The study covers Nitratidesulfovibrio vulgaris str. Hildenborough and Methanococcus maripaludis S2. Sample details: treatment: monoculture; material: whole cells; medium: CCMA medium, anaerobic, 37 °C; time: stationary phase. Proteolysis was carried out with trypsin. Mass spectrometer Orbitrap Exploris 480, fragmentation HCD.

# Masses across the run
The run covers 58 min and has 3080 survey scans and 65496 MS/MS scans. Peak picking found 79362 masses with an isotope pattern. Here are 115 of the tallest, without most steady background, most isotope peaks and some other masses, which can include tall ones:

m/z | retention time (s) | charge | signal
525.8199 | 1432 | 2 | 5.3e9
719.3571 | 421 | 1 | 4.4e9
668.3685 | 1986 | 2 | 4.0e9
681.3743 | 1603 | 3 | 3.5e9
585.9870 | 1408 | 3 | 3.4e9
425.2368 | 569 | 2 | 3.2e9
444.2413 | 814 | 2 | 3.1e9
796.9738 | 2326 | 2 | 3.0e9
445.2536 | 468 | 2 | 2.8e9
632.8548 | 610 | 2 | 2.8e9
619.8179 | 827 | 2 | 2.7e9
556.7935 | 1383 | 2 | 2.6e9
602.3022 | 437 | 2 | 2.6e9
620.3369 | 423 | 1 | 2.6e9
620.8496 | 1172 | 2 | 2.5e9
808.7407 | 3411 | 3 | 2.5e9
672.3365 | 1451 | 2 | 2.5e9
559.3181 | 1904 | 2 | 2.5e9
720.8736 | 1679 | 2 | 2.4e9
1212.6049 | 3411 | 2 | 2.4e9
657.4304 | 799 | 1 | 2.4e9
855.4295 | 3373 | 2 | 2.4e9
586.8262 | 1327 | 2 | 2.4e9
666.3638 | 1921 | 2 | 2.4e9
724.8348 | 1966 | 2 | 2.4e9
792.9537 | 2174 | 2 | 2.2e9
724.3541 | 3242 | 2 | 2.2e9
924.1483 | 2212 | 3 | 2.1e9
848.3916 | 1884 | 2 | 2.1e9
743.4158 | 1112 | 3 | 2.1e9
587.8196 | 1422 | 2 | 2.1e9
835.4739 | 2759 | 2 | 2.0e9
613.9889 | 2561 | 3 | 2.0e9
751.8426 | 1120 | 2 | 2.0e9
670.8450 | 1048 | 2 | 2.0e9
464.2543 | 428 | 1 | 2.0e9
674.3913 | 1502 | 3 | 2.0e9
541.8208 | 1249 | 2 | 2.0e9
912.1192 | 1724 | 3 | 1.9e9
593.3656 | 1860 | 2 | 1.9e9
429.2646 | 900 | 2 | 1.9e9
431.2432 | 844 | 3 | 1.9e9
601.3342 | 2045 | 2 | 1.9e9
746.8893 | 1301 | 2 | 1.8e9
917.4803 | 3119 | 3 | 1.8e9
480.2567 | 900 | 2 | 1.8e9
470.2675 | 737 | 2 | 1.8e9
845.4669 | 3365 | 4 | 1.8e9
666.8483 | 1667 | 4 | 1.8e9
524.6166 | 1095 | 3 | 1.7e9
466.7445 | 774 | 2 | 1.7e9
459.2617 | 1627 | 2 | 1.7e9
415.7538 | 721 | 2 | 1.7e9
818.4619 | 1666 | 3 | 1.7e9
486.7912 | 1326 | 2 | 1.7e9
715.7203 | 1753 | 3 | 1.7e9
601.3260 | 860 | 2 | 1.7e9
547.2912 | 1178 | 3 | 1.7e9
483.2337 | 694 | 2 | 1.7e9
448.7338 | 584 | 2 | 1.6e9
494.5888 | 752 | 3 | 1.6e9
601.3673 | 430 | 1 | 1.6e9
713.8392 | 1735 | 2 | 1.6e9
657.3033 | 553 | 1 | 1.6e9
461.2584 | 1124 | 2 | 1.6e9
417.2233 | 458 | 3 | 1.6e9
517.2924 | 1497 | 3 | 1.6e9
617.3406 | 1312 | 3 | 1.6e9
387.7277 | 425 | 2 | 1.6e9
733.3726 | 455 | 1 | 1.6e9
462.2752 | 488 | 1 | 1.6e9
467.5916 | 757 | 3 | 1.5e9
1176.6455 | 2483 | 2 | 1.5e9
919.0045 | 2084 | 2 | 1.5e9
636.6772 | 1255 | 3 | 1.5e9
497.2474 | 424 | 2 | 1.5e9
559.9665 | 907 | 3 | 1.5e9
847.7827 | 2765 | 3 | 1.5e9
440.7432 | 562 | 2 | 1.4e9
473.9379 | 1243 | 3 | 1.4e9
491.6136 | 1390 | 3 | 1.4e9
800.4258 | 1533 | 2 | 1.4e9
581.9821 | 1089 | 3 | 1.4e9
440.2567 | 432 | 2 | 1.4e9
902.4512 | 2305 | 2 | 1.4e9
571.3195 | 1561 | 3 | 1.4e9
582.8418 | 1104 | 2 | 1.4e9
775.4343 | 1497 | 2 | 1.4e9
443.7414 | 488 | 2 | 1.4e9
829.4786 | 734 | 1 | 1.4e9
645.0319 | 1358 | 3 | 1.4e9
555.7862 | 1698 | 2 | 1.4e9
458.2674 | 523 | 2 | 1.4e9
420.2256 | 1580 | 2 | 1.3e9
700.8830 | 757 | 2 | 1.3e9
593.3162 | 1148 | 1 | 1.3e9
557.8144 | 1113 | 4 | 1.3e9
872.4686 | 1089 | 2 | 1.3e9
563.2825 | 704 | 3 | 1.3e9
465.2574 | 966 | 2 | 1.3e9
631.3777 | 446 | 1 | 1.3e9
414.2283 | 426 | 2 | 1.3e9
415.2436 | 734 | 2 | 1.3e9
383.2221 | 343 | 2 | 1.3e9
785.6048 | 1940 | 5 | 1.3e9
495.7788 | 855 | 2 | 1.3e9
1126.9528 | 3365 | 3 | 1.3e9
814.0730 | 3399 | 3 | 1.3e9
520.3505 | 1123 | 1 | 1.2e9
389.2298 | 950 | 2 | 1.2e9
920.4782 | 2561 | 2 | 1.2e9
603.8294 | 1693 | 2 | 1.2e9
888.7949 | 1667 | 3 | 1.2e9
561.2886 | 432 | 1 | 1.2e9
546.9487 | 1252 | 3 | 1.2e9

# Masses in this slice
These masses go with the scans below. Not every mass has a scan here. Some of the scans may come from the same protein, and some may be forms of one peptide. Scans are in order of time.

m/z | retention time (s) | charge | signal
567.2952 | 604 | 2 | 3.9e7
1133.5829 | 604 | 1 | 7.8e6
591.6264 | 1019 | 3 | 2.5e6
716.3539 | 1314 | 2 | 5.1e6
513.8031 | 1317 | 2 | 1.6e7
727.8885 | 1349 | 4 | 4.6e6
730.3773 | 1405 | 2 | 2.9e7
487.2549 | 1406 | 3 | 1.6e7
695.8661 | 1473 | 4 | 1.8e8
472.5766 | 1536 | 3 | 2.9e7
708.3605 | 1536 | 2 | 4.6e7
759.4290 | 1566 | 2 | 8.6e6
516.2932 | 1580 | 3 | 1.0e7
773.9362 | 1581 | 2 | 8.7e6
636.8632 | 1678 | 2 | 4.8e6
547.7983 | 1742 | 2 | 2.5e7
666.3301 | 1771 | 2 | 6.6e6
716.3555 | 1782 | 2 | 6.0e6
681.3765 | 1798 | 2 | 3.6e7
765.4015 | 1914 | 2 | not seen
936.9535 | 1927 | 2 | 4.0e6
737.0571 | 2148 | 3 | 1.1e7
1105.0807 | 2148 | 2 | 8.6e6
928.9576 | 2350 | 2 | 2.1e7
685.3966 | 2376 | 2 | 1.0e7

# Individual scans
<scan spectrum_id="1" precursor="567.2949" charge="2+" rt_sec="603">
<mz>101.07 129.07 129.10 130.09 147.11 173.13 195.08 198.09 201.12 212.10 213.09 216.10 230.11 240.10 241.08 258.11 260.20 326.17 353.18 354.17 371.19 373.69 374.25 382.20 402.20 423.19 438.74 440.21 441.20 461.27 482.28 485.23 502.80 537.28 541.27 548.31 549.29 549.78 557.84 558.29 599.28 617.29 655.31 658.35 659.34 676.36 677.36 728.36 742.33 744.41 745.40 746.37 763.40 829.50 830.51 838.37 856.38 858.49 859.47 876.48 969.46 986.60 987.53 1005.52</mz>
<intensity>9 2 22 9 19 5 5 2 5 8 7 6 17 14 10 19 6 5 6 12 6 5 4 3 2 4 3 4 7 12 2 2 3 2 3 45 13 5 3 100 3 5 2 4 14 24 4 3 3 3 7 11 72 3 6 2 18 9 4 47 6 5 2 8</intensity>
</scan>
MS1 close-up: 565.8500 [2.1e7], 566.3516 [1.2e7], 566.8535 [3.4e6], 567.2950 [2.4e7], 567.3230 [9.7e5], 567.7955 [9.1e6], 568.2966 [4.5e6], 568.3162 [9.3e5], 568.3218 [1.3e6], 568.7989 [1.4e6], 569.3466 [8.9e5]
Candidate peptides:
1) QELSQSSNIK (99%)
From: Peptide chain release factor subunit 1 (prf1, P61731)
Fragment ions: 147.11: y1, 260.20: y2, 461.27: y4, 548.31: y5, 676.36: y6, 763.40: y7, 382.20: y7++, 876.48: y8, 438.74: y8++, 1005.52: y9, 258.11: b2, 371.19: b3, 129.10: y1-H2O, 130.09: y1-NH3, 658.35: y6-H2O, 659.34: y6-NH3, 746.37: y7-NH3, 373.69: y7-NH3++, 240.10: b2-H2O, 241.08: b2-NH3, 353.18: b3-H2O, 354.17: b3-NH3, 440.21: b4-H2O, 441.20: b4-NH3, 655.31: b6-H2O, 856.38: b8-H2O, 969.46: b9-H2O, 101.07: a1, 230.11: a2, 558.29: p-H2O++, 173.13: int(LS-CO), 198.09: int(SQ-H2O), 201.12: int(LS), 216.10: int(SQ)

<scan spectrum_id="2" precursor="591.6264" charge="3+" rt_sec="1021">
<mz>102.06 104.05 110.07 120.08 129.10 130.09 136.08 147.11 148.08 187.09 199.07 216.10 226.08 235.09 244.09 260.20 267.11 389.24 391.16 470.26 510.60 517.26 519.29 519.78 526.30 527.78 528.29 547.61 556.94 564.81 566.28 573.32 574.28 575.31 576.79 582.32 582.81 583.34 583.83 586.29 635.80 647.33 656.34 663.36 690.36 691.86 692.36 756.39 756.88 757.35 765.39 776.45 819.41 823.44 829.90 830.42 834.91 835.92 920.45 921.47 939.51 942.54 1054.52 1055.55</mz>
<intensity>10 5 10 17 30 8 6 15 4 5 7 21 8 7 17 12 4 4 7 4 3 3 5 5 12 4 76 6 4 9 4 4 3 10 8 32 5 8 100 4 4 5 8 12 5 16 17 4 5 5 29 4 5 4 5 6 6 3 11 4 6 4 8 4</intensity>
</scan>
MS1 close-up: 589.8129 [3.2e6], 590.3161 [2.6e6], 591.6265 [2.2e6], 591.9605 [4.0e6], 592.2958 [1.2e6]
Candidate peptides:
1) NEFAEKDYLHHELK (99%)
From: Peptide chain release factor subunit 1 (prf1, P61731)
Fragment ions: 147.11: y1, 260.20: y2, 389.24: y3, 526.30: y4, 663.36: y5, 776.45: y6, 939.51: y7, 470.26: y7++, 1054.52: y8, 527.78: y8++, 656.34: y10++, 691.86: y11++, 765.39: y12++, 510.60: y12+++, 829.90: y13++, 244.09: b2, 391.16: b3, 757.35: b12++, 129.10: y1-H2O, 130.09: y1-NH3, 582.81: y9-H2O++, 647.33: y10-H2O++, 756.39: y12-H2O++, 756.88: y12-NH3++, 226.08: b2-H2O, 216.10: a2, 517.26: int(LHHE), 102.06: imm. E, 110.07: imm. H, 120.08: imm. F, 136.08: imm. Y, 692.36: y11++ iso1

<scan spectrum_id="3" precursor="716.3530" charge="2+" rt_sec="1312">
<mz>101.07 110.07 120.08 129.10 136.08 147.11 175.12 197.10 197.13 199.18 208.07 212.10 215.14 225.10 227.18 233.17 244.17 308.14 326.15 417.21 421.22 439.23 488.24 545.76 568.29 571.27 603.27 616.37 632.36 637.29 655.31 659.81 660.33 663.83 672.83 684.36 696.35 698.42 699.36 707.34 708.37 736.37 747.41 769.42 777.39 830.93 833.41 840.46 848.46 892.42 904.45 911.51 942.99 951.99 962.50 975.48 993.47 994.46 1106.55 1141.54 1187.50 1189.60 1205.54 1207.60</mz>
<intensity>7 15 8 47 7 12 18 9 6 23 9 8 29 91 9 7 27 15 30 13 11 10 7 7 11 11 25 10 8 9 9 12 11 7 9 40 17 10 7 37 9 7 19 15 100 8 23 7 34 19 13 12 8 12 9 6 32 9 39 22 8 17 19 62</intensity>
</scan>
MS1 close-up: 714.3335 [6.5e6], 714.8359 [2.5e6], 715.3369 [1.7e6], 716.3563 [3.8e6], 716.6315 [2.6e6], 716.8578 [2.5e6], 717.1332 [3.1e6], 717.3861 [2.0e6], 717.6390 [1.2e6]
Candidate peptides:
1) LIDDAAHQFM[Oxidation]VR (90%)
From: Peptide chain release factor subunit 1 (prf1, P61731)
Fragment ions: 175.12: y1, 421.22: y3, 568.29: y4, 696.35: y5, 833.41: y6, 417.21: y6++, 904.45: y7, 975.48: y8, 488.24: y8++, 545.76: y9++, 1205.54: y10, 603.27: y10++, 659.81: y11++, 227.18: b2, 736.37: b7, 769.42: y6-CH4SO, 840.46: y7-CH4SO, 1141.54: y10-CH4SO, 571.27: y10-CH4SO++, 994.46: b9-NH3, 199.18: a2, 708.37: a7, 684.36: p-CH4SO++, 707.34: p-H2O++, 101.07: imm. Q, 110.07: imm. H, 120.08: imm. F
Further peaks fit a co-eluting peptide: SHTLTDPFTAGER, 2+, precursor 716.35. Ions: 225.10: b2, 326.15: b3, 439.23: b4, 655.31: b6, 777.39: y7, 892.42: y8, 993.47: y9, 1106.55: y10, 1207.60: y11

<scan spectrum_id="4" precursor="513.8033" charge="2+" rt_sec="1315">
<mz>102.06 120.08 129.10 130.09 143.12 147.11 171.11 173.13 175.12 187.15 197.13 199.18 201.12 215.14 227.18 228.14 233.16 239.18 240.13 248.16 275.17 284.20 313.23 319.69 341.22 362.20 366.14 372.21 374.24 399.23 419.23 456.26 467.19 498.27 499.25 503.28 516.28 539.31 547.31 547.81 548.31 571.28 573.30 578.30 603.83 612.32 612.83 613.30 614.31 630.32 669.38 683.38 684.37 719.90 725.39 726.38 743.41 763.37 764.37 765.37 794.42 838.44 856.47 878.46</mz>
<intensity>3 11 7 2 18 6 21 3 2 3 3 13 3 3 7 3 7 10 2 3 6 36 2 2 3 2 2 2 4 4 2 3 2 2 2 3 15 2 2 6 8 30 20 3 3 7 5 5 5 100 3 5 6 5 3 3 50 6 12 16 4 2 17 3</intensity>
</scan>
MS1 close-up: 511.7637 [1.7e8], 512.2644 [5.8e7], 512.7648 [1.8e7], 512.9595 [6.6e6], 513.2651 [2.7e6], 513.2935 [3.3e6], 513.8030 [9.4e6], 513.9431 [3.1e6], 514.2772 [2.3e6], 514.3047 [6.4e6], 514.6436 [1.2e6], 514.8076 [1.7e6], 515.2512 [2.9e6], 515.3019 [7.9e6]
Candidate peptides:
1) GLLLGGPGNTK (99%)
From: Peptide chain release factor subunit 1 (prf1, P61731)
Fragment ions: 147.11: y1, 248.16: y2, 362.20: y3, 419.23: y4, 516.28: y5, 573.30: y6, 630.32: y7, 743.41: y8, 372.21: y8++, 171.11: b2, 284.20: b3, 129.10: y1-H2O, 130.09: y1-NH3, 498.27: y5-H2O, 499.25: y5-NH3, 725.39: y8-H2O, 726.38: y8-NH3, 143.12: a2, 199.18: int(LL-CO), 227.18: int(LL), 228.14: int(LGG), 341.22: int(LLGG)

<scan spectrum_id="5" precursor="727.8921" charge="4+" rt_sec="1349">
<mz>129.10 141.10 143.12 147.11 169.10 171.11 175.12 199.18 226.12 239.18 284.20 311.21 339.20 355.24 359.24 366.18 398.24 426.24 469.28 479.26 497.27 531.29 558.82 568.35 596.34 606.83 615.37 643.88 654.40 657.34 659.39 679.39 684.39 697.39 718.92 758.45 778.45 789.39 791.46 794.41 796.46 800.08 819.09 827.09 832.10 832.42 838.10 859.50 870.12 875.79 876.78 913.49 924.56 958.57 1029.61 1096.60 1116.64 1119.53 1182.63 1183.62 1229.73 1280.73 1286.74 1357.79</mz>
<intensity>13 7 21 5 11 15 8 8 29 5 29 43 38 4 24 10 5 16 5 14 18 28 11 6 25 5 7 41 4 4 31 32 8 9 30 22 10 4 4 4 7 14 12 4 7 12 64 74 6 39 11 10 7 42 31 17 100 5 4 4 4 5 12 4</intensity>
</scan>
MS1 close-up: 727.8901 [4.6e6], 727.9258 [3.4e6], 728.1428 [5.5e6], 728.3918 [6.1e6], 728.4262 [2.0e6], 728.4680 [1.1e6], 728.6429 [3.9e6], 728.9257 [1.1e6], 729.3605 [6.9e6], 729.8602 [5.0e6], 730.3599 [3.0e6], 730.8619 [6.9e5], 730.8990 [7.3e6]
Relative to scan 4, the neutral mass is about 1881.95 Da heavier. Recurring here: scan 4's b2, b3 and y1.
Candidate peptides:
1) GLLLGGPGNTKNEFAEKDYLHHELKK (90%)
From: Peptide chain release factor subunit 1 (prf1, P61731)
Fragment ions: 147.11: y1, 654.40: y5, 791.46: y6, 1182.63: y9, 800.08: y20+++, 819.09: y21+++, 838.10: y22+++, 875.79: y23+++, 913.49: y24+++, 171.11: b2, 284.20: b3, 129.10: y1-H2O, 143.12: a2, 1183.62: y9 iso1

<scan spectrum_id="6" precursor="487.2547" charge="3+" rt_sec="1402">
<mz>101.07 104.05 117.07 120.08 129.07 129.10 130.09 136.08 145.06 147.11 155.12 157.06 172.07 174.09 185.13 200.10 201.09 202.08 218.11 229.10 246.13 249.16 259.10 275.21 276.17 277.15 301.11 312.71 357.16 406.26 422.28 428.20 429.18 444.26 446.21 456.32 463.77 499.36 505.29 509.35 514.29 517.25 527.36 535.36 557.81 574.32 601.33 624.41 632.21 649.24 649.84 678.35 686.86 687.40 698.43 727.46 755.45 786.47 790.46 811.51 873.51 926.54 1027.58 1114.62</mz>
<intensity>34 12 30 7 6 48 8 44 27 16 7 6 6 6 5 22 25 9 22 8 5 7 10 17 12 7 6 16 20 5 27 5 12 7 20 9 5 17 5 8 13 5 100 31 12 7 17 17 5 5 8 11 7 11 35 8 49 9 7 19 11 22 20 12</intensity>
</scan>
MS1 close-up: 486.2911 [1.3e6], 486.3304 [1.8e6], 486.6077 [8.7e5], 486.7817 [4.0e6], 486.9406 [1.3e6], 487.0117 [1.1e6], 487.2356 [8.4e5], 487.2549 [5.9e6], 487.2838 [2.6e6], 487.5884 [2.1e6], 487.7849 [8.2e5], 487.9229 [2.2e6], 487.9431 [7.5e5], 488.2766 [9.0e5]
Candidate peptides:
1) SGNSSTDLYLFKK (99%)
From: Peptide chain release factor subunit 1 (prf1, P61731)
Fragment ions: 147.11: y1, 275.21: y2, 422.28: y3, 535.36: y4, 698.43: y5, 811.51: y6, 406.26: y6++, 926.54: y7, 463.77: y7++, 1027.58: y8, 514.29: y8++, 1114.62: y9, 557.81: y9++, 601.33: y10++, 686.86: y12++, 145.06: b2, 259.10: b3, 129.10: y1-H2O, 130.09: y1-NH3, 505.29: y8-H2O++, 649.84: y11-NH3++, 678.35: y12-NH3++, 632.21: b7-NH3, 117.07: a2, 172.07: int(GN), 174.09: int(NS-CO), 202.08: int(NS), 249.16: int(LY-CO), 276.17: int(FK), 277.15: int(LY), 120.08: imm. F, 136.08: imm. Y
Further peaks fit a co-eluting peptide: VSVLNAEIK, 2+, precursor 486.79. Ions: 574.32: y5, 687.40: y6, 786.47: y7, 873.51: y8

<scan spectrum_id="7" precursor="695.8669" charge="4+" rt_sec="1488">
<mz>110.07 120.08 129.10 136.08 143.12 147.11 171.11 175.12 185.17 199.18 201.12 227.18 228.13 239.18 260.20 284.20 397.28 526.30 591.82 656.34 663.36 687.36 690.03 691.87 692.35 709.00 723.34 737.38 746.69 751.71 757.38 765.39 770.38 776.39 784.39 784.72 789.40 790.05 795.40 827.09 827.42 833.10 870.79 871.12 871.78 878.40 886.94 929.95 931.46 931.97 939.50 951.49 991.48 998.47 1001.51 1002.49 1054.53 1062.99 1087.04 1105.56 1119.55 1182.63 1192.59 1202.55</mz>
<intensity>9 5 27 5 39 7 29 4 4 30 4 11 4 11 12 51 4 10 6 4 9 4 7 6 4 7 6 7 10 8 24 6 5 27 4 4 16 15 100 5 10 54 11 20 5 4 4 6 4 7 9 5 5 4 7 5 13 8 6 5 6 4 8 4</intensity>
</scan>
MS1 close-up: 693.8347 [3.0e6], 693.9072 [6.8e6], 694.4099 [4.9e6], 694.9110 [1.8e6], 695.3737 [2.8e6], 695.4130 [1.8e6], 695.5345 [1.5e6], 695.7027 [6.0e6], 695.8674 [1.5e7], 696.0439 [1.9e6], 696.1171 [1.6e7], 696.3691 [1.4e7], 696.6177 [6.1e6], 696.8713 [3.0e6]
Compared with scan 5, the neutral mass is about 128.10 Da lighter. Recurring here: scan 5's b2, b3 and y1. Moved by the same mass, divided by the ion's charge: that scan's y5 to 526.30 (y4 here), y6 to 663.36 (y5 here), y9 to 1054.53 (y8 here), y20+++ to 757.38 (y19+++ here), y21+++ to 776.39 (y20+++ here).
Candidate peptides:
1) GLLLGGPGNTKNEFAEKDYLHHELK (99%)
From: Peptide chain release factor subunit 1 (prf1, P61731)
Fragment ions: 147.11: y1, 260.20: y2, 526.30: y4, 663.36: y5, 939.50: y7, 1054.53: y8, 1182.63: y9, 591.82: y9++, 656.34: y10++, 765.39: y12++, 886.94: y14++, 1001.51: y16++, 1087.04: y18++, 757.38: y19+++, 776.39: y20+++, 1192.59: y21++, 795.40: y21+++, 833.10: y22+++, 870.79: y23+++, 171.11: b2, 284.20: b3, 397.28: b4, 129.10: y1-H2O, 143.12: a2, 199.18: int(LL-CO), 227.18: int(LL), 228.13: int(LGG), 110.07: imm. H, 120.08: imm. F, 136.08: imm. Y, 871.12: y23+++ iso1

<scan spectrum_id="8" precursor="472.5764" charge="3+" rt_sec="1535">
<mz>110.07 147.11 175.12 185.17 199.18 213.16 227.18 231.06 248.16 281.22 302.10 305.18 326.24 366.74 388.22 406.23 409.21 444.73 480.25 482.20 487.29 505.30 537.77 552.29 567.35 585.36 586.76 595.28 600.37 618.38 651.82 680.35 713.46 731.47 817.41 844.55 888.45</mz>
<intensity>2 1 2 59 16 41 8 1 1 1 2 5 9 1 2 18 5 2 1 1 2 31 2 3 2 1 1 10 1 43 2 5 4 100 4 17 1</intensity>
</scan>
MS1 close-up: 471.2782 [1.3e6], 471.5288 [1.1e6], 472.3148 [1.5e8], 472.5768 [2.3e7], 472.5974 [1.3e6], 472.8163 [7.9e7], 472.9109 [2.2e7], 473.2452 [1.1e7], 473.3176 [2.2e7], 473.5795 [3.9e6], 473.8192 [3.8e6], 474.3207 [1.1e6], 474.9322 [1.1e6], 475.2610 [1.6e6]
Compared with scan 3, the neutral mass is about 15.98 Da lighter. The peaks in common include that scan's b2 and y1. Moved by the same mass, divided by the ion's charge: that scan's y5 to 680.35, y6 to 817.41, y6++ to 409.21, y7 to 888.45, y8++ to 480.25.
Candidate peptides:
1) LIDDAAHQFMVR (99%)
From: Peptide chain release factor subunit 1 (prf1, P61731)
Fragment ions: 175.12: y1, 552.29: y4, 680.35: y5, 817.41: y6, 409.21: y6++, 888.45: y7, 444.73: y7++, 480.25: y8++, 537.77: y9++, 595.28: y10++, 651.82: y11++, 227.18: b2, 586.76: y10-NH3++, 199.18: a2, 110.07: imm. H
Further peaks fit a co-eluting peptide: VLLIVTGTK, 2+, precursor 472.31. Ions: 147.11: y1, 213.16: b2, 248.16: y2, 305.18: y3, 326.24: b3, 406.23: y4, 505.30: y5, 618.38: y6, 731.47: y7, 844.55: y8

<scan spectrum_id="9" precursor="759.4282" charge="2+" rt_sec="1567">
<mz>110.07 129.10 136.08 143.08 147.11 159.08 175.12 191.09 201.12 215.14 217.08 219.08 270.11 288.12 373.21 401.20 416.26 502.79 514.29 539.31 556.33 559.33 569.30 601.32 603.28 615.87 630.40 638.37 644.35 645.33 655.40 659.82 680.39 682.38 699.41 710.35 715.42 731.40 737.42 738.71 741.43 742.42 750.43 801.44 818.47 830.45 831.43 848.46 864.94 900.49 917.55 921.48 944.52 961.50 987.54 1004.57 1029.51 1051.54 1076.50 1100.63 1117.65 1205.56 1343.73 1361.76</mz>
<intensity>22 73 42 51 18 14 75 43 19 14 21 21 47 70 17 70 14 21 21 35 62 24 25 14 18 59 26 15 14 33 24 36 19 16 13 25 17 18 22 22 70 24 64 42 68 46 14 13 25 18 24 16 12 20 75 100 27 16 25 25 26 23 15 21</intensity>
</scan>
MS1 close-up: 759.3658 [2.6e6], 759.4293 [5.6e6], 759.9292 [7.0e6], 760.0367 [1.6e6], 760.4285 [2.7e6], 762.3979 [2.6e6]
Candidate peptides:
1) GTELISVYVPAGRR (99%)
From: Peptide chain release factor subunit 1 (prf1, P61731)
Fragment ions: 175.12: y1, 556.33: y5, 655.40: y6, 818.47: y7, 1004.57: y9, 502.79: y9++, 1117.65: y10, 559.33: y10++, 615.87: y11++, 680.39: y12++, 159.08: b2, 288.12: b3, 401.20: b4, 514.29: b5, 601.32: b6, 1343.73: b13, 539.31: y5-NH3, 638.37: y6-NH3, 801.44: y7-NH3, 987.54: y9-NH3, 1100.63: y10-NH3, 270.11: b3-H2O, 682.38: b7-H2O, 944.52: b9-H2O, 373.21: a4, 750.43: p-H2O++, 201.12: int(IS), 136.08: imm. Y

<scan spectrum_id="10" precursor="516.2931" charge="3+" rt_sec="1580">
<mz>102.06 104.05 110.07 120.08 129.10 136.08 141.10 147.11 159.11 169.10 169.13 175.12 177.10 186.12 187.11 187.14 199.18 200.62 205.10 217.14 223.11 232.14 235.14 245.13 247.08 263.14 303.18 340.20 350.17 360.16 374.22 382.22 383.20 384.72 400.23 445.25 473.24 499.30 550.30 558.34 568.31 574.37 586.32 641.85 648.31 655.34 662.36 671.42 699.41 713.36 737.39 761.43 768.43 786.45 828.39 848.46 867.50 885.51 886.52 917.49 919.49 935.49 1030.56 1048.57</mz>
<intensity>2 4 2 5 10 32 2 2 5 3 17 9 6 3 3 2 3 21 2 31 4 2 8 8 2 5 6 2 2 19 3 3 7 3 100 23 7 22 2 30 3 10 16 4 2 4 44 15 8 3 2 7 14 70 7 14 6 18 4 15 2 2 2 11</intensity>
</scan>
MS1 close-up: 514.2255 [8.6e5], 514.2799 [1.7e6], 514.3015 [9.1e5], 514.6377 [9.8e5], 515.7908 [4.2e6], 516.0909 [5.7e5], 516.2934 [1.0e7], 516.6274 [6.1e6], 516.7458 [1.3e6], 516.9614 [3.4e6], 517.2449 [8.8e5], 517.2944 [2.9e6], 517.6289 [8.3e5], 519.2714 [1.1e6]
Candidate peptides:
1) GKGTELISVYVPAGR (99%)
From: Peptide chain release factor subunit 1 (prf1, P61731)
Fragment ions: 175.12: y1, 232.14: y2, 303.18: y3, 400.23: y4, 200.62: y4++, 499.30: y5, 662.36: y6, 761.43: y7, 848.46: y8, 186.12: b2, 473.24: b5, 586.32: b6, 699.41: b7, 885.51: b9, 1048.57: b10, 382.22: y4-H2O, 383.20: y4-NH3, 169.10: b2-NH3, 568.31: b6-H2O, 768.43: b8-H2O, 384.72: b8-H2O++, 867.50: b9-H2O, 1030.56: b10-H2O, 159.11: int(SV-CO), 187.11: int(SV), 235.14: int(VY-CO), 263.14: int(VY), 102.06: imm. E, 136.08: imm. Y

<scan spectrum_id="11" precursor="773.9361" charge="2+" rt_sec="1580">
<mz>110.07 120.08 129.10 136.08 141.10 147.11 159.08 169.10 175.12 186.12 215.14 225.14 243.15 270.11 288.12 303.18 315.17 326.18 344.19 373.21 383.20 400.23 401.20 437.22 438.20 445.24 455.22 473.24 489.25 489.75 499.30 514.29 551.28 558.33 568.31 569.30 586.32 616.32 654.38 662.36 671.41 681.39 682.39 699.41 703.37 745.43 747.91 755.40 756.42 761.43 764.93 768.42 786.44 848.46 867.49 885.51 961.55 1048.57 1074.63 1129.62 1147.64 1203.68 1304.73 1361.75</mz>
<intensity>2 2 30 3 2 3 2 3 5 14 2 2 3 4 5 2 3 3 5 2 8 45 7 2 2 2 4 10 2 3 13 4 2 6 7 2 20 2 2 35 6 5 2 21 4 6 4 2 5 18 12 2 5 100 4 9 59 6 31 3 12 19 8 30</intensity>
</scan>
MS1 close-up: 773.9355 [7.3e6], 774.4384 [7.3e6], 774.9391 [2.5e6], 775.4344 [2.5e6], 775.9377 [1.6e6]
The same neutral mass as scan 10, in a different charge state and at about the same time. The peaks in common include scan 10's b10, y1, y3, y4, y5, y6, y7 and y8.
Candidate peptides:
1) GKGTELISVYVPAGR (99%)
From: Peptide chain release factor subunit 1 (prf1, P61731)
Fragment ions: 175.12: y1, 303.18: y3, 400.23: y4, 499.30: y5, 662.36: y6, 761.43: y7, 848.46: y8, 961.55: y9, 1074.63: y10, 1203.68: y11, 1304.73: y12, 1361.75: y13, 745.43: y14++, 186.12: b2, 243.15: b3, 344.19: b4, 473.24: b5, 586.32: b6, 699.41: b7, 786.44: b8, 885.51: b9, 1048.57: b10, 1147.64: b11, 383.20: y4-NH3, 169.10: b2-NH3, 225.14: b3-H2O, 326.18: b4-H2O, 455.22: b5-H2O, 568.31: b6-H2O, 681.39: b7-H2O, 682.39: b7-NH3, 768.42: b8-H2O, 867.49: b9-H2O, 1129.62: b11-H2O, 445.24: a5, 558.33: a6, 671.41: a7, 764.93: p-H2O++, 159.08: int(GT), 270.11: int(GTE-H2O), 288.12: int(GTE), 136.08: imm. Y

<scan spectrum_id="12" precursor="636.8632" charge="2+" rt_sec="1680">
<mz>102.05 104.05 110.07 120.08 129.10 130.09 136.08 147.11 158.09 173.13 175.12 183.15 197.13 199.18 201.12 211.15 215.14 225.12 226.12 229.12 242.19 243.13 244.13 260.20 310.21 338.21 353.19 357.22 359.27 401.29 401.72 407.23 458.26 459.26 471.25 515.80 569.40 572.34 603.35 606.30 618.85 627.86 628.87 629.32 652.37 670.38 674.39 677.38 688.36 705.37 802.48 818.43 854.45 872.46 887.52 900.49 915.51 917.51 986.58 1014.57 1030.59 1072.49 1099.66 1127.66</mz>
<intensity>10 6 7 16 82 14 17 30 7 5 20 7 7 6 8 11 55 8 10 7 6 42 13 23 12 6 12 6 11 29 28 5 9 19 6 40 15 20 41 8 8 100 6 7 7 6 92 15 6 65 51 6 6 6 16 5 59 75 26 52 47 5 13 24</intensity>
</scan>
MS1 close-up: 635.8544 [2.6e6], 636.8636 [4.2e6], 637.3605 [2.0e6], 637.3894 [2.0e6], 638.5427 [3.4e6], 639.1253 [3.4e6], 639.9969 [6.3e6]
Candidate peptides:
1) ELLDKASDLLR (99%)
From: Peptide chain release factor subunit 1 (prf1, P61731)
Fragment ions: 175.12: y1, 401.29: y3, 603.35: y5, 674.39: y6, 802.48: y7, 917.51: y8, 459.26: y8++, 1030.59: y9, 515.80: y9++, 572.34: y10++, 243.13: b2, 471.25: b4, 670.38: b6, 158.09: y1-NH3, 225.12: b2-H2O, 338.21: b3-H2O, 652.37: b6-H2O, 102.05: a1, 215.14: a2, 627.86: p-H2O++, 201.12: int(LD-CO), 229.12: int(LD), 244.13: int(DK), 357.22: int(LDK)
Further peaks fit a co-eluting peptide: RSSAFGVPIVLK, 2+, precursor 637.39. Ions: 147.11: y1, 260.20: y2, 359.27: y3, 569.40: y5, 606.30: b6, 705.37: b7, 915.51: b9, 1014.57: b10, 1127.66: b11

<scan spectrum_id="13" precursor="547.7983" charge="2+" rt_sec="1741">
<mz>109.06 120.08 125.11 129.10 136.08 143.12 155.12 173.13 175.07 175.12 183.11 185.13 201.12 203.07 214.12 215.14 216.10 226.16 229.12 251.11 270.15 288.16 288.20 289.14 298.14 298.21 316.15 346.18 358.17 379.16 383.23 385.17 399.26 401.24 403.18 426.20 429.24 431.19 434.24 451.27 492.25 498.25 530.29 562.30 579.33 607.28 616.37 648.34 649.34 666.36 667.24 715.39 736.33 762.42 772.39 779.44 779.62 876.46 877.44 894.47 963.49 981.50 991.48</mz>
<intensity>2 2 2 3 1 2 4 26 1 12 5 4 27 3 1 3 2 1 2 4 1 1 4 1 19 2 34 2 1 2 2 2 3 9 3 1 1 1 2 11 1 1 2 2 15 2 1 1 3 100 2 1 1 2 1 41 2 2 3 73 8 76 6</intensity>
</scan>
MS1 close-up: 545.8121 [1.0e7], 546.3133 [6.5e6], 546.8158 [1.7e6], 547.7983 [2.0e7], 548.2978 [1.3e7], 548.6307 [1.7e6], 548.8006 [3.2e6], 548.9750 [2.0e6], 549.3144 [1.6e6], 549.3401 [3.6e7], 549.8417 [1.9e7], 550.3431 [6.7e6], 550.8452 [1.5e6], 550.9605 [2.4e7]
Candidate peptides:
1) LSDISQYLR (99%)
From: Peptide chain release factor subunit 1 (prf1, P61731)
Fragment ions: 175.12: y1, 288.20: y2, 451.27: y3, 579.33: y4, 666.36: y5, 779.44: y6, 894.47: y7, 981.50: y8, 201.12: b2, 316.15: b3, 429.24: b4, 434.24: y3-NH3, 562.30: y4-NH3, 648.34: y5-H2O, 649.34: y5-NH3, 876.46: y7-H2O, 877.44: y7-NH3, 963.49: y8-H2O, 183.11: b2-H2O, 298.14: b3-H2O, 173.13: a2, 288.16: a3, 401.24: a4, 175.07: int(SD-CO), 203.07: int(SD), 216.10: int(SQ), 229.12: int(DI), 379.16: int(SQY), 403.18: int(SDIS), 492.25: int(ISQY), 136.08: imm. Y

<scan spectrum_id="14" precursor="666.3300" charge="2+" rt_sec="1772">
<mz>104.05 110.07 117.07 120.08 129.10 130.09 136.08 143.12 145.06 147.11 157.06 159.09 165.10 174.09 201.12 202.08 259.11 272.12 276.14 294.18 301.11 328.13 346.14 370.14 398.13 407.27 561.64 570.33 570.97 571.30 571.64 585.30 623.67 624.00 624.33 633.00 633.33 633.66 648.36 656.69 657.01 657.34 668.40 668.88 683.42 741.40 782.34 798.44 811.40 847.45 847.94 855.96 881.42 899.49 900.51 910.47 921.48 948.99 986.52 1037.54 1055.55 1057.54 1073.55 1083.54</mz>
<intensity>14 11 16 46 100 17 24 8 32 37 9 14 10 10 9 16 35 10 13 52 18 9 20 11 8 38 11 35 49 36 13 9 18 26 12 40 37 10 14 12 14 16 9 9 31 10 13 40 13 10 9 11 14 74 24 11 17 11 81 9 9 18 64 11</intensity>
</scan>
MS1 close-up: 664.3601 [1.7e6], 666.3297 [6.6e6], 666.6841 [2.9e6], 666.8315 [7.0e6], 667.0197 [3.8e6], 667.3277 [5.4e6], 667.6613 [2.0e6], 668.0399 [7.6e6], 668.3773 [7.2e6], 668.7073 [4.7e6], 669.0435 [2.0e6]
Relative to scan 6, the neutral mass is about 128.10 Da lighter. The peaks in common include scan 6's b2, b3 and y1. Shifted by that mass: that scan's y3 to 294.18 (y2 here), y4 to 407.27 (y3 here), y5 to 570.33 (y4 here), y6 to 683.42 (y5 here), y7 to 798.44 (y6 here).
Candidate peptides:
1) SGNSSTDLYLFK (99%)
From: Peptide chain release factor subunit 1 (prf1, P61731)
Fragment ions: 147.11: y1, 294.18: y2, 407.27: y3, 570.33: y4, 683.42: y5, 798.44: y6, 899.49: y7, 986.52: y8, 1073.55: y9, 145.06: b2, 259.11: b3, 346.14: b4, 129.10: y1-H2O, 130.09: y1-NH3, 1055.55: y9-H2O, 328.13: b4-H2O, 117.07: a2, 174.09: int(NS-CO), 202.08: int(NS), 120.08: imm. F, 136.08: imm. Y

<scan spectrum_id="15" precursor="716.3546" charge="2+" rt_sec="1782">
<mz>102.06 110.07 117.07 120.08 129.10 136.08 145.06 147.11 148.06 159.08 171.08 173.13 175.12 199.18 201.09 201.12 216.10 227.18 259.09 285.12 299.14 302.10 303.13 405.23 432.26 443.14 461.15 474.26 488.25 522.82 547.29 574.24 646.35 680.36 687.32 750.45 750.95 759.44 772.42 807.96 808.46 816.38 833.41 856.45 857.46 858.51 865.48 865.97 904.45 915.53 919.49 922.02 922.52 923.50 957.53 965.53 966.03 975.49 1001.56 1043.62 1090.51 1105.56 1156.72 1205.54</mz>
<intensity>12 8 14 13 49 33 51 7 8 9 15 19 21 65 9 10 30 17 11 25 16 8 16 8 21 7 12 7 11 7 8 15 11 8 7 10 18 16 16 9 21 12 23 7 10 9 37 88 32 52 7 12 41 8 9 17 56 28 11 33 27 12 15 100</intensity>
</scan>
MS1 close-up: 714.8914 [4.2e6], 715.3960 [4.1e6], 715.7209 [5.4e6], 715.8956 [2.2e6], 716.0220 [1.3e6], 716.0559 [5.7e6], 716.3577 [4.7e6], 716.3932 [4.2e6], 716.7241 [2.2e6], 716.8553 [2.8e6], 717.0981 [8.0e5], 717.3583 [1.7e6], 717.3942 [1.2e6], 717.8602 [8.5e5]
The same precursor as scan 3, but 8 min later. Recurring here: that scan's b2, y1, y6, y7, y8, y8++ and y10.
Candidate peptides:
1) LIDDAAHQFM[Oxidation]VR (80%)
2) LIDDAAH[Oxidation]QFMVR (10%)
These differ only in where the modification sits.
From: Peptide chain release factor subunit 1 (prf1, P61731)
Fragment ions for the leading candidate: 175.12: y1, 833.41: y6, 904.45: y7, 975.49: y8, 488.25: y8++, 1090.51: y9, 1205.54: y10, 227.18: b2, 816.38: y6-NH3, 199.18: a2, 302.10: int(DDA), 110.07: imm. H, 120.08: imm. F
Further peaks fit a co-eluting peptide: SGASIDDTELIKGVLVDKER, 3+, precursor 715.72. Ions: 145.06: b2, 216.10: b3, 303.13: b4, 432.26: y3, 547.29: y4, 646.35: y5, 759.44: y6, 858.51: y7, 915.53: y8, 1043.62: y9, 1156.72: y10

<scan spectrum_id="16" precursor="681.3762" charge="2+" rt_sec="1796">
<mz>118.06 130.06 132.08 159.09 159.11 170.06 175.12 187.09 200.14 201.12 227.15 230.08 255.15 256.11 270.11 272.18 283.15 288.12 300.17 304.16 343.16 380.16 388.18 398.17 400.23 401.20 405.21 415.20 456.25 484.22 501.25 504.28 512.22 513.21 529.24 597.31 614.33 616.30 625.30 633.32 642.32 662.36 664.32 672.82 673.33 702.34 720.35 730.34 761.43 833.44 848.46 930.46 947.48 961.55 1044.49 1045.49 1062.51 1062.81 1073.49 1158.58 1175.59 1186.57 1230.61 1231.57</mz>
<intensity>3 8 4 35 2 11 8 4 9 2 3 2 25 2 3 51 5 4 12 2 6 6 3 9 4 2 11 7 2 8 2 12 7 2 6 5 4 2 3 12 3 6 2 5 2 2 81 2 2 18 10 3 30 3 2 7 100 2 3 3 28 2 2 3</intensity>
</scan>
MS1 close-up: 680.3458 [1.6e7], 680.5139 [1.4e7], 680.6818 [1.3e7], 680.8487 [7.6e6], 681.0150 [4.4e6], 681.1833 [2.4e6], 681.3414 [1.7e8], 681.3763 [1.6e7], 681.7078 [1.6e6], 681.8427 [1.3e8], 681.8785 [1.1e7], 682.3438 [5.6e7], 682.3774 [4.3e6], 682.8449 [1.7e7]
Relative to scan 9, this peptide measures about 156.10 Da lighter. Shared peaks include scan 9's b3, b4 and y1. Shifted by that mass: scan 9's y5 to 400.23 (y4 here), y7 to 662.36 (y6 here), y9 to 848.46 (y8 here), y10 to 961.55 (y9 here).
Candidate peptides:
1) GTELISVYVPAGR (90%)
From: Peptide chain release factor subunit 1 (prf1, P61731)
Fragment ions: 175.12: y1, 400.23: y4, 662.36: y6, 761.43: y7, 848.46: y8, 961.55: y9, 288.12: b3, 401.20: b4, 270.11: b3-H2O
Further peaks fit a co-eluting peptide: WLDNISEVTER, 2+, precursor 681.34. Ions: 300.17: b2, 304.16: y2, 405.21: y3, 415.20: b3, 504.28: y4, 529.24: b4, 633.32: y5, 642.32: b5, 720.35: y6, 833.44: y7, 947.48: y8, 1062.51: y9, 1175.59: y10

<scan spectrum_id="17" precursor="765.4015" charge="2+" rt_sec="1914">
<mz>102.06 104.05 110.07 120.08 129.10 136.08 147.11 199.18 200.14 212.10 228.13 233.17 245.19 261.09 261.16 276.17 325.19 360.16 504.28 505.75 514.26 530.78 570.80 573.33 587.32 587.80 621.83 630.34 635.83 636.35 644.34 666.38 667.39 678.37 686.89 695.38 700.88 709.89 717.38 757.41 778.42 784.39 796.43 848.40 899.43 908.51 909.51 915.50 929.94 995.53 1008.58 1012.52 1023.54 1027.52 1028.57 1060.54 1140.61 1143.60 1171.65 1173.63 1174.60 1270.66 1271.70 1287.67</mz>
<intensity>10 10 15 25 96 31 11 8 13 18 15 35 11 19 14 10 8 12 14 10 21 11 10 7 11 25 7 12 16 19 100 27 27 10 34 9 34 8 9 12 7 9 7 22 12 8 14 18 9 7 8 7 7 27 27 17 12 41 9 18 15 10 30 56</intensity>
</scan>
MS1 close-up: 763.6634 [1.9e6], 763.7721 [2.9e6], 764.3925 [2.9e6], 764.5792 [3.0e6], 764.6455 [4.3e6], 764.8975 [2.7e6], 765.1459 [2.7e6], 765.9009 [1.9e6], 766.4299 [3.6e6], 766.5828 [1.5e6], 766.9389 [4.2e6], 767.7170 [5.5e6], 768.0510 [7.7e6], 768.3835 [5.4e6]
Candidate peptides:
1) MEVYVLEPPEPVK (90%)
From: Peptide chain release factor subunit 1 (prf1, P61731)
Fragment ions: 147.11: y1, 666.38: y6, 908.51: y8, 261.09: b2, 360.16: b3, 129.10: y1-H2O, 102.06: imm. E, 104.05: imm. M, 136.08: imm. Y

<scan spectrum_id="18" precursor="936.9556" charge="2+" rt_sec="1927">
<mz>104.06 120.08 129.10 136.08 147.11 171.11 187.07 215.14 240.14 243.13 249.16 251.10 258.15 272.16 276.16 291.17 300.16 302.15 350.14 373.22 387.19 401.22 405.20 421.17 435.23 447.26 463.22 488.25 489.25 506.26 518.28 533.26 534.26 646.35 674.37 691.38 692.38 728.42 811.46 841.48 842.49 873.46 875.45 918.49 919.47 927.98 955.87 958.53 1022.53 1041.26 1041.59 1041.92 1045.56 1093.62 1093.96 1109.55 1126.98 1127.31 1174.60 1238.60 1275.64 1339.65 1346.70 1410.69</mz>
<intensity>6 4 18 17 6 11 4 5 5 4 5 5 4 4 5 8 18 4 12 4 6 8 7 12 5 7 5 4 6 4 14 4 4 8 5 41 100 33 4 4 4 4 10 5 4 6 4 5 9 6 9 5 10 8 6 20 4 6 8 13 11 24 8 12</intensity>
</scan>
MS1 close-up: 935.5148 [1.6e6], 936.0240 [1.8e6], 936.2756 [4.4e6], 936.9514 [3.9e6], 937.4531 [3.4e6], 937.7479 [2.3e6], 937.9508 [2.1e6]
Candidate peptides:
1) IGEYATESFM[Oxidation]PILEEK (99%)
From: Peptide chain release factor subunit 1 (prf1, P61731)
Fragment ions: 147.11: y1, 276.16: y2, 405.20: y3, 518.28: y4, 728.42: y6, 875.45: y7, 1022.53: y8, 1109.55: y9, 1238.60: y10, 1339.65: y11, 1410.69: y12, 171.11: b2, 300.16: b3, 463.22: b4, 534.26: b5, 129.10: y1-H2O, 258.15: y2-H2O, 387.19: y3-H2O, 811.46: y7-CH4SO, 958.53: y8-CH4SO, 1045.56: y9-CH4SO, 1174.60: y10-CH4SO, 1275.64: y11-CH4SO, 1346.70: y12-CH4SO, 272.16: a3, 435.23: a4, 506.26: a5, 350.14: int(GEY), 421.17: int(GEYA), 120.08: imm. F, 136.08: imm. Y

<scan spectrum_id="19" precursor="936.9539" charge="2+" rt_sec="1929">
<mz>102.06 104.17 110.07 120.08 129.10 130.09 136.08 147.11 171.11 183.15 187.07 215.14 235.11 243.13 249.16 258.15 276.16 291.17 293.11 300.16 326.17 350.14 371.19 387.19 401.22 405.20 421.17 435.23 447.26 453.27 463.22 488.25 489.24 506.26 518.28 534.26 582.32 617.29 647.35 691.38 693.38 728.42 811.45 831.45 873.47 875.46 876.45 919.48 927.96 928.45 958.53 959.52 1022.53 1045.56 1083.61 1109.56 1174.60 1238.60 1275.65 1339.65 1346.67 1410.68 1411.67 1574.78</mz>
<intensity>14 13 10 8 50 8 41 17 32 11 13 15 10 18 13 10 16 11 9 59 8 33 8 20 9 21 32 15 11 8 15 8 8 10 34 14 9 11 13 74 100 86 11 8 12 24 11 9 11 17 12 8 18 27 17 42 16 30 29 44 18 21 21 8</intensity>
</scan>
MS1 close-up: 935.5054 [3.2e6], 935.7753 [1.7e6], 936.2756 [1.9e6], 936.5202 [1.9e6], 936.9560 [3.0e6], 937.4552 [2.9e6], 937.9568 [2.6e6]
Same precursor as scan 18 and at about the same time. Recurring here: scan 18's y4, y6, y7, y8, y9, y10, y11 and y12.
Candidate peptides:
1) IGEYATESFM[Oxidation]PILEEK (99%)
From: Peptide chain release factor subunit 1 (prf1, P61731)
Fragment ions: 147.11: y1, 276.16: y2, 405.20: y3, 518.28: y4, 728.42: y6, 875.46: y7, 1022.53: y8, 1109.56: y9, 1238.60: y10, 1339.65: y11, 1410.68: y12, 171.11: b2, 300.16: b3, 463.22: b4, 534.26: b5, 129.10: y1-H2O, 130.09: y1-NH3, 258.15: y2-H2O, 387.19: y3-H2O, 958.53: y8-CH4SO, 1045.56: y9-CH4SO, 1174.60: y10-CH4SO, 1275.65: y11-CH4SO, 617.29: b6-H2O, 435.23: a4, 506.26: a5, 187.07: int(GE), 215.14: int(LE-CO), 235.11: int(YA), 243.13: int(LE), 293.11: int(EY), 350.14: int(GEY), 421.17: int(GEYA), 582.32: int(PILEE), 102.06: imm. E, 120.08: imm. F, 136.08: imm. Y

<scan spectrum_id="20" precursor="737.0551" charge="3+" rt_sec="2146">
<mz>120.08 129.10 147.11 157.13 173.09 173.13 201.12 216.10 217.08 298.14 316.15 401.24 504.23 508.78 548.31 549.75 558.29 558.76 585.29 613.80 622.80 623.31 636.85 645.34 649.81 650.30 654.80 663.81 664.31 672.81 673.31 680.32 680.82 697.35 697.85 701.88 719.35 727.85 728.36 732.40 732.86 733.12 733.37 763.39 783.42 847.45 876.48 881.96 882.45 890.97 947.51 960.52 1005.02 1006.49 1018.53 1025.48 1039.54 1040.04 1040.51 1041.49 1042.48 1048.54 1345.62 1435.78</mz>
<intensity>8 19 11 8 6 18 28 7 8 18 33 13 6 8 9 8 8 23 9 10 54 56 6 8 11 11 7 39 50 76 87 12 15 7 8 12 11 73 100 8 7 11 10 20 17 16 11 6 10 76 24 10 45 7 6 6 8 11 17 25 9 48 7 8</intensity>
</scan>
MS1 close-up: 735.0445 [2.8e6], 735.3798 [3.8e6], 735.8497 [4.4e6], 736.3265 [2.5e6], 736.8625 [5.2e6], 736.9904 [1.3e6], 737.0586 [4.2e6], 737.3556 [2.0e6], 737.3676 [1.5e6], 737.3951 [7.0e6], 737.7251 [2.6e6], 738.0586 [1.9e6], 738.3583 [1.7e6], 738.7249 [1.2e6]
Against scan 1, this peptide measures about 1075.57 Da heavier. Recurring here: scan 1's y1, y5, y7 and y8.
Candidate peptides:
1) LSDISQYLRQELSQSSNIK (99%)
From: Peptide chain release factor subunit 1 (prf1, P61731)
Fragment ions: 147.11: y1, 548.31: y5, 763.39: y7, 876.48: y8, 645.34: y11++, 701.88: y12++, 783.42: y13++, 847.45: y14++, 890.97: y15++, 947.51: y16++, 1005.02: y17++, 1048.54: y18++, 201.12: b2, 316.15: b3, 129.10: y1-H2O, 558.29: y10-H2O++, 881.96: y15-H2O++, 882.45: y15-NH3++, 1039.54: y18-H2O++, 298.14: b3-H2O, 173.13: a2, 1040.04: y18-H2O++ iso1

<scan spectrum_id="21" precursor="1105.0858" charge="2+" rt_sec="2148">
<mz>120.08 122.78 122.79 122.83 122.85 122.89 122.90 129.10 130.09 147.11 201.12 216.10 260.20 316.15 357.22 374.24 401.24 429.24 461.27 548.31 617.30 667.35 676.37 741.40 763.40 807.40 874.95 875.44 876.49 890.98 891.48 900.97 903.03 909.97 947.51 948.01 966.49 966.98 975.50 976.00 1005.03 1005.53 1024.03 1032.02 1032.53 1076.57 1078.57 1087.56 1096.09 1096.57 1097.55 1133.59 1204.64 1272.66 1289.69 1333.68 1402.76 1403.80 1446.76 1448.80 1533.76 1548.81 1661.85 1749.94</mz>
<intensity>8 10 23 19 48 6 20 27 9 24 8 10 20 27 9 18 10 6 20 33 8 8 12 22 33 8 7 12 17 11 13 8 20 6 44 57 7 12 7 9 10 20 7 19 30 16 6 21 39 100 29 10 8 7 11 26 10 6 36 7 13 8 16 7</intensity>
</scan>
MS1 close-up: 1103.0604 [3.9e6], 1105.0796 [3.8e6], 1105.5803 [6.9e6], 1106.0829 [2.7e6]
Same neutral mass as scan 20, at another charge and at about the same time. Shared peaks include that scan's b3, y1, y5, y7, y8, y15++, y16++ and y17++.
Candidate peptides:
1) LSDISQYLRQELSQSSNIK (99%)
From: Peptide chain release factor subunit 1 (prf1, P61731)
Fragment ions: 147.11: y1, 260.20: y2, 374.24: y3, 461.27: y4, 548.31: y5, 676.37: y6, 763.40: y7, 876.49: y8, 1005.53: y9, 1133.59: y10, 1289.69: y11, 1402.76: y12, 890.98: y15++, 947.51: y16++, 1005.03: y17++, 201.12: b2, 316.15: b3, 429.24: b4, 807.40: b7, 1076.57: b9, 1204.64: b10, 1333.68: b11, 667.35: b11++, 1446.76: b12, 1661.85: b14, 874.95: b15++, 975.50: b17++, 1032.02: b18++, 129.10: y1-H2O, 130.09: y1-NH3, 357.22: y3-NH3, 1272.66: y11-NH3, 1548.81: y13-NH3, 966.49: b17-H2O++, 966.98: b17-NH3++, 401.24: a4, 1096.57: p-NH3++, 216.10: int(SQ), 891.48: y15++ iso1, 948.01: y16++ iso1, 976.00: b17++ iso1, 1032.53: b18++ iso1

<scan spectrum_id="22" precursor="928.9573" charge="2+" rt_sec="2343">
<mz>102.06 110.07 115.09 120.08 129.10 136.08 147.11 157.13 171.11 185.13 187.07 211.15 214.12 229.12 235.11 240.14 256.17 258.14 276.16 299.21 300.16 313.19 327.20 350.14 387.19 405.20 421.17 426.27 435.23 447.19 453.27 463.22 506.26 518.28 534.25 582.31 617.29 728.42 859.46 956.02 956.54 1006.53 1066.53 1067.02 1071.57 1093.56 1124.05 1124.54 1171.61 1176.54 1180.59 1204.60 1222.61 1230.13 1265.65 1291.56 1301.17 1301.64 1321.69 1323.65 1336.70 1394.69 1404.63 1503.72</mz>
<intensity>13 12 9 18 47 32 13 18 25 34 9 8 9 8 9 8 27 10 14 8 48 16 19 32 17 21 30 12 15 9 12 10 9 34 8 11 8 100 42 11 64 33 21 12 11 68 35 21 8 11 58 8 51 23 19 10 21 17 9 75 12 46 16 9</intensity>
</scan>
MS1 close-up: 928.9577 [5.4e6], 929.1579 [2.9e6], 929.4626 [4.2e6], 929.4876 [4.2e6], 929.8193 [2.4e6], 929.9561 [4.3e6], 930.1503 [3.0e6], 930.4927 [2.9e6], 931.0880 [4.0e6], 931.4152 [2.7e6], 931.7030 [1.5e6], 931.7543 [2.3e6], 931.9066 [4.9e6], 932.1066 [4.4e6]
Against scan 19, this peptide measures about 15.99 Da lighter. Shared peaks include that scan's b3, b4, b5, y1, y2, y3, y4 and y6. Shifted by that mass: scan 19's y7 to 859.46, y8 to 1006.53, y9 to 1093.56, y10 to 1222.61, y11 to 1323.65.
Candidate peptides:
1) IGEYATESFMPILEEK (99%)
From: Peptide chain release factor subunit 1 (prf1, P61731)
Fragment ions: 147.11: y1, 276.16: y2, 405.20: y3, 518.28: y4, 728.42: y6, 859.46: y7, 1006.53: y8, 1093.56: y9, 1222.61: y10, 1323.65: y11, 1394.69: y12, 171.11: b2, 300.16: b3, 463.22: b4, 534.25: b5, 129.10: y1-H2O, 258.14: y2-H2O, 387.19: y3-H2O, 1204.60: y10-H2O, 617.29: b6-H2O, 435.23: a4, 506.26: a5, 187.07: int(GE), 211.15: int(PI), 235.11: int(YA), 350.14: int(GEY), 421.17: int(GEYA), 453.27: int(PILE), 582.31: int(PILEE), 102.06: imm. E, 120.08: imm. F, 136.08: imm. Y

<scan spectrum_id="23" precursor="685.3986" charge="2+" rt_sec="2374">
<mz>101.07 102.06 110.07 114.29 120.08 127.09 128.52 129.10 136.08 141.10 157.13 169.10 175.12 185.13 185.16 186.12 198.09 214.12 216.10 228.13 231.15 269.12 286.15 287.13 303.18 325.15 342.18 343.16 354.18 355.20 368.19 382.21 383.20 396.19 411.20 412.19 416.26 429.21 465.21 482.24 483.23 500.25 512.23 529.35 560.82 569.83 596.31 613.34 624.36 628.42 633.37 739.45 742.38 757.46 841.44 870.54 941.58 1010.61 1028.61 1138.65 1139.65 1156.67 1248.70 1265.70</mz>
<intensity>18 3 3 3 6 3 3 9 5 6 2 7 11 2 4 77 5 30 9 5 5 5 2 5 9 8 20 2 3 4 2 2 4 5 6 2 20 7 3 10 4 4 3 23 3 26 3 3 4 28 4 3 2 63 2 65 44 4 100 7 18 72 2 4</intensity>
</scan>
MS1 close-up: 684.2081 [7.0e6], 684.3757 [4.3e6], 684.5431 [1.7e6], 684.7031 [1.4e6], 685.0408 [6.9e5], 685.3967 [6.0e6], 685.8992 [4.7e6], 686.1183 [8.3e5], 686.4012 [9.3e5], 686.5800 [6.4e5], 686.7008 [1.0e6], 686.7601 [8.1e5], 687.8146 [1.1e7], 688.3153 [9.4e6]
Candidate peptides:
1) NVQSAIEVILQR (99%)
From: Peptide chain release factor subunit 1 (prf1, P61731)
Fragment ions: 175.12: y1, 303.18: y2, 416.26: y3, 529.35: y4, 628.42: y5, 757.46: y6, 870.54: y7, 941.58: y8, 1028.61: y9, 1156.67: y10, 214.12: b2, 342.18: b3, 429.21: b4, 500.25: b5, 613.34: b6, 742.38: b7, 841.44: b8, 286.15: y2-NH3, 739.45: y6-H2O, 1010.61: y9-H2O, 1138.65: y10-H2O, 1139.65: y10-NH3, 569.83: y10-H2O++, 325.15: b3-NH3, 411.20: b4-H2O, 412.19: b4-NH3, 482.24: b5-H2O, 596.31: b6-NH3, 186.12: a2, 157.13: int(AI-CO), 185.13: int(AI), 198.09: int(QS-H2O), 216.10: int(QS), 228.13: int(VQ), 269.12: int(QSA-H2O), 287.13: int(QSA), 101.07: imm. Q, 102.06: imm. E

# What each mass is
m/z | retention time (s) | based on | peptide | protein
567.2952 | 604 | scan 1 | QELSQSSNIK | prf1
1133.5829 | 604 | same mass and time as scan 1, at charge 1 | QELSQSSNIK | prf1
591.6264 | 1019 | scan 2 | NEFAEKDYLHHELK | prf1
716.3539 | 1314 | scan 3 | LIDDAAHQFM[Oxidation]VR | prf1
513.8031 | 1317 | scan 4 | GLLLGGPGNTK | prf1
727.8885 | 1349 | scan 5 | GLLLGGPGNTKNEFAEKDYLHHELKK | prf1
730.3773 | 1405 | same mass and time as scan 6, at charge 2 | SGNSSTDLYLFKK | prf1
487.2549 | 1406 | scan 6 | SGNSSTDLYLFKK | prf1
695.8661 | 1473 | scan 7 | GLLLGGPGNTKNEFAEKDYLHHELK | prf1
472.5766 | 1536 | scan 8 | LIDDAAHQFMVR | prf1
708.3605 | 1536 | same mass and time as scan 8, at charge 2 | LIDDAAHQFMVR | prf1
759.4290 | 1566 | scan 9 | GTELISVYVPAGRR | prf1
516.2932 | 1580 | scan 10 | GKGTELISVYVPAGR | prf1
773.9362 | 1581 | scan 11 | GKGTELISVYVPAGR | prf1
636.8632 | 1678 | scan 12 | ELLDKASDLLR | prf1
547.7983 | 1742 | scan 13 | LSDISQYLR | prf1
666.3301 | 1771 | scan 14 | SGNSSTDLYLFK | prf1
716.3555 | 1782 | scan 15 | LIDDAAHQFM[Oxidation]VR (site uncertain) | prf1
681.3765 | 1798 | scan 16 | GTELISVYVPAGR | prf1
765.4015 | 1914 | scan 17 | MEVYVLEPPEPVK | prf1
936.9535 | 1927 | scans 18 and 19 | IGEYATESFM[Oxidation]PILEEK | prf1
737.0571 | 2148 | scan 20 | LSDISQYLRQELSQSSNIK | prf1
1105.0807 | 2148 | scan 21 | LSDISQYLRQELSQSSNIK | prf1
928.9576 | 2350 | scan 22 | IGEYATESFMPILEEK | prf1
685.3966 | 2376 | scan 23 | NVQSAIEVILQR | prf1

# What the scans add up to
- Scans 1, 2, 3, 4, 5, 6, 7, 8, 9, 10, 11, 12, 13, 14, 15, 16, 17, 18, 19, 20, 21, 22 and 23: 17 peptides of Peptide chain release factor subunit 1 (prf1, P61731). These scans cover residues 2-14, 24-58, 65-76, 105-117, 189-216, 220-245 and 263-273 of its 419 residues.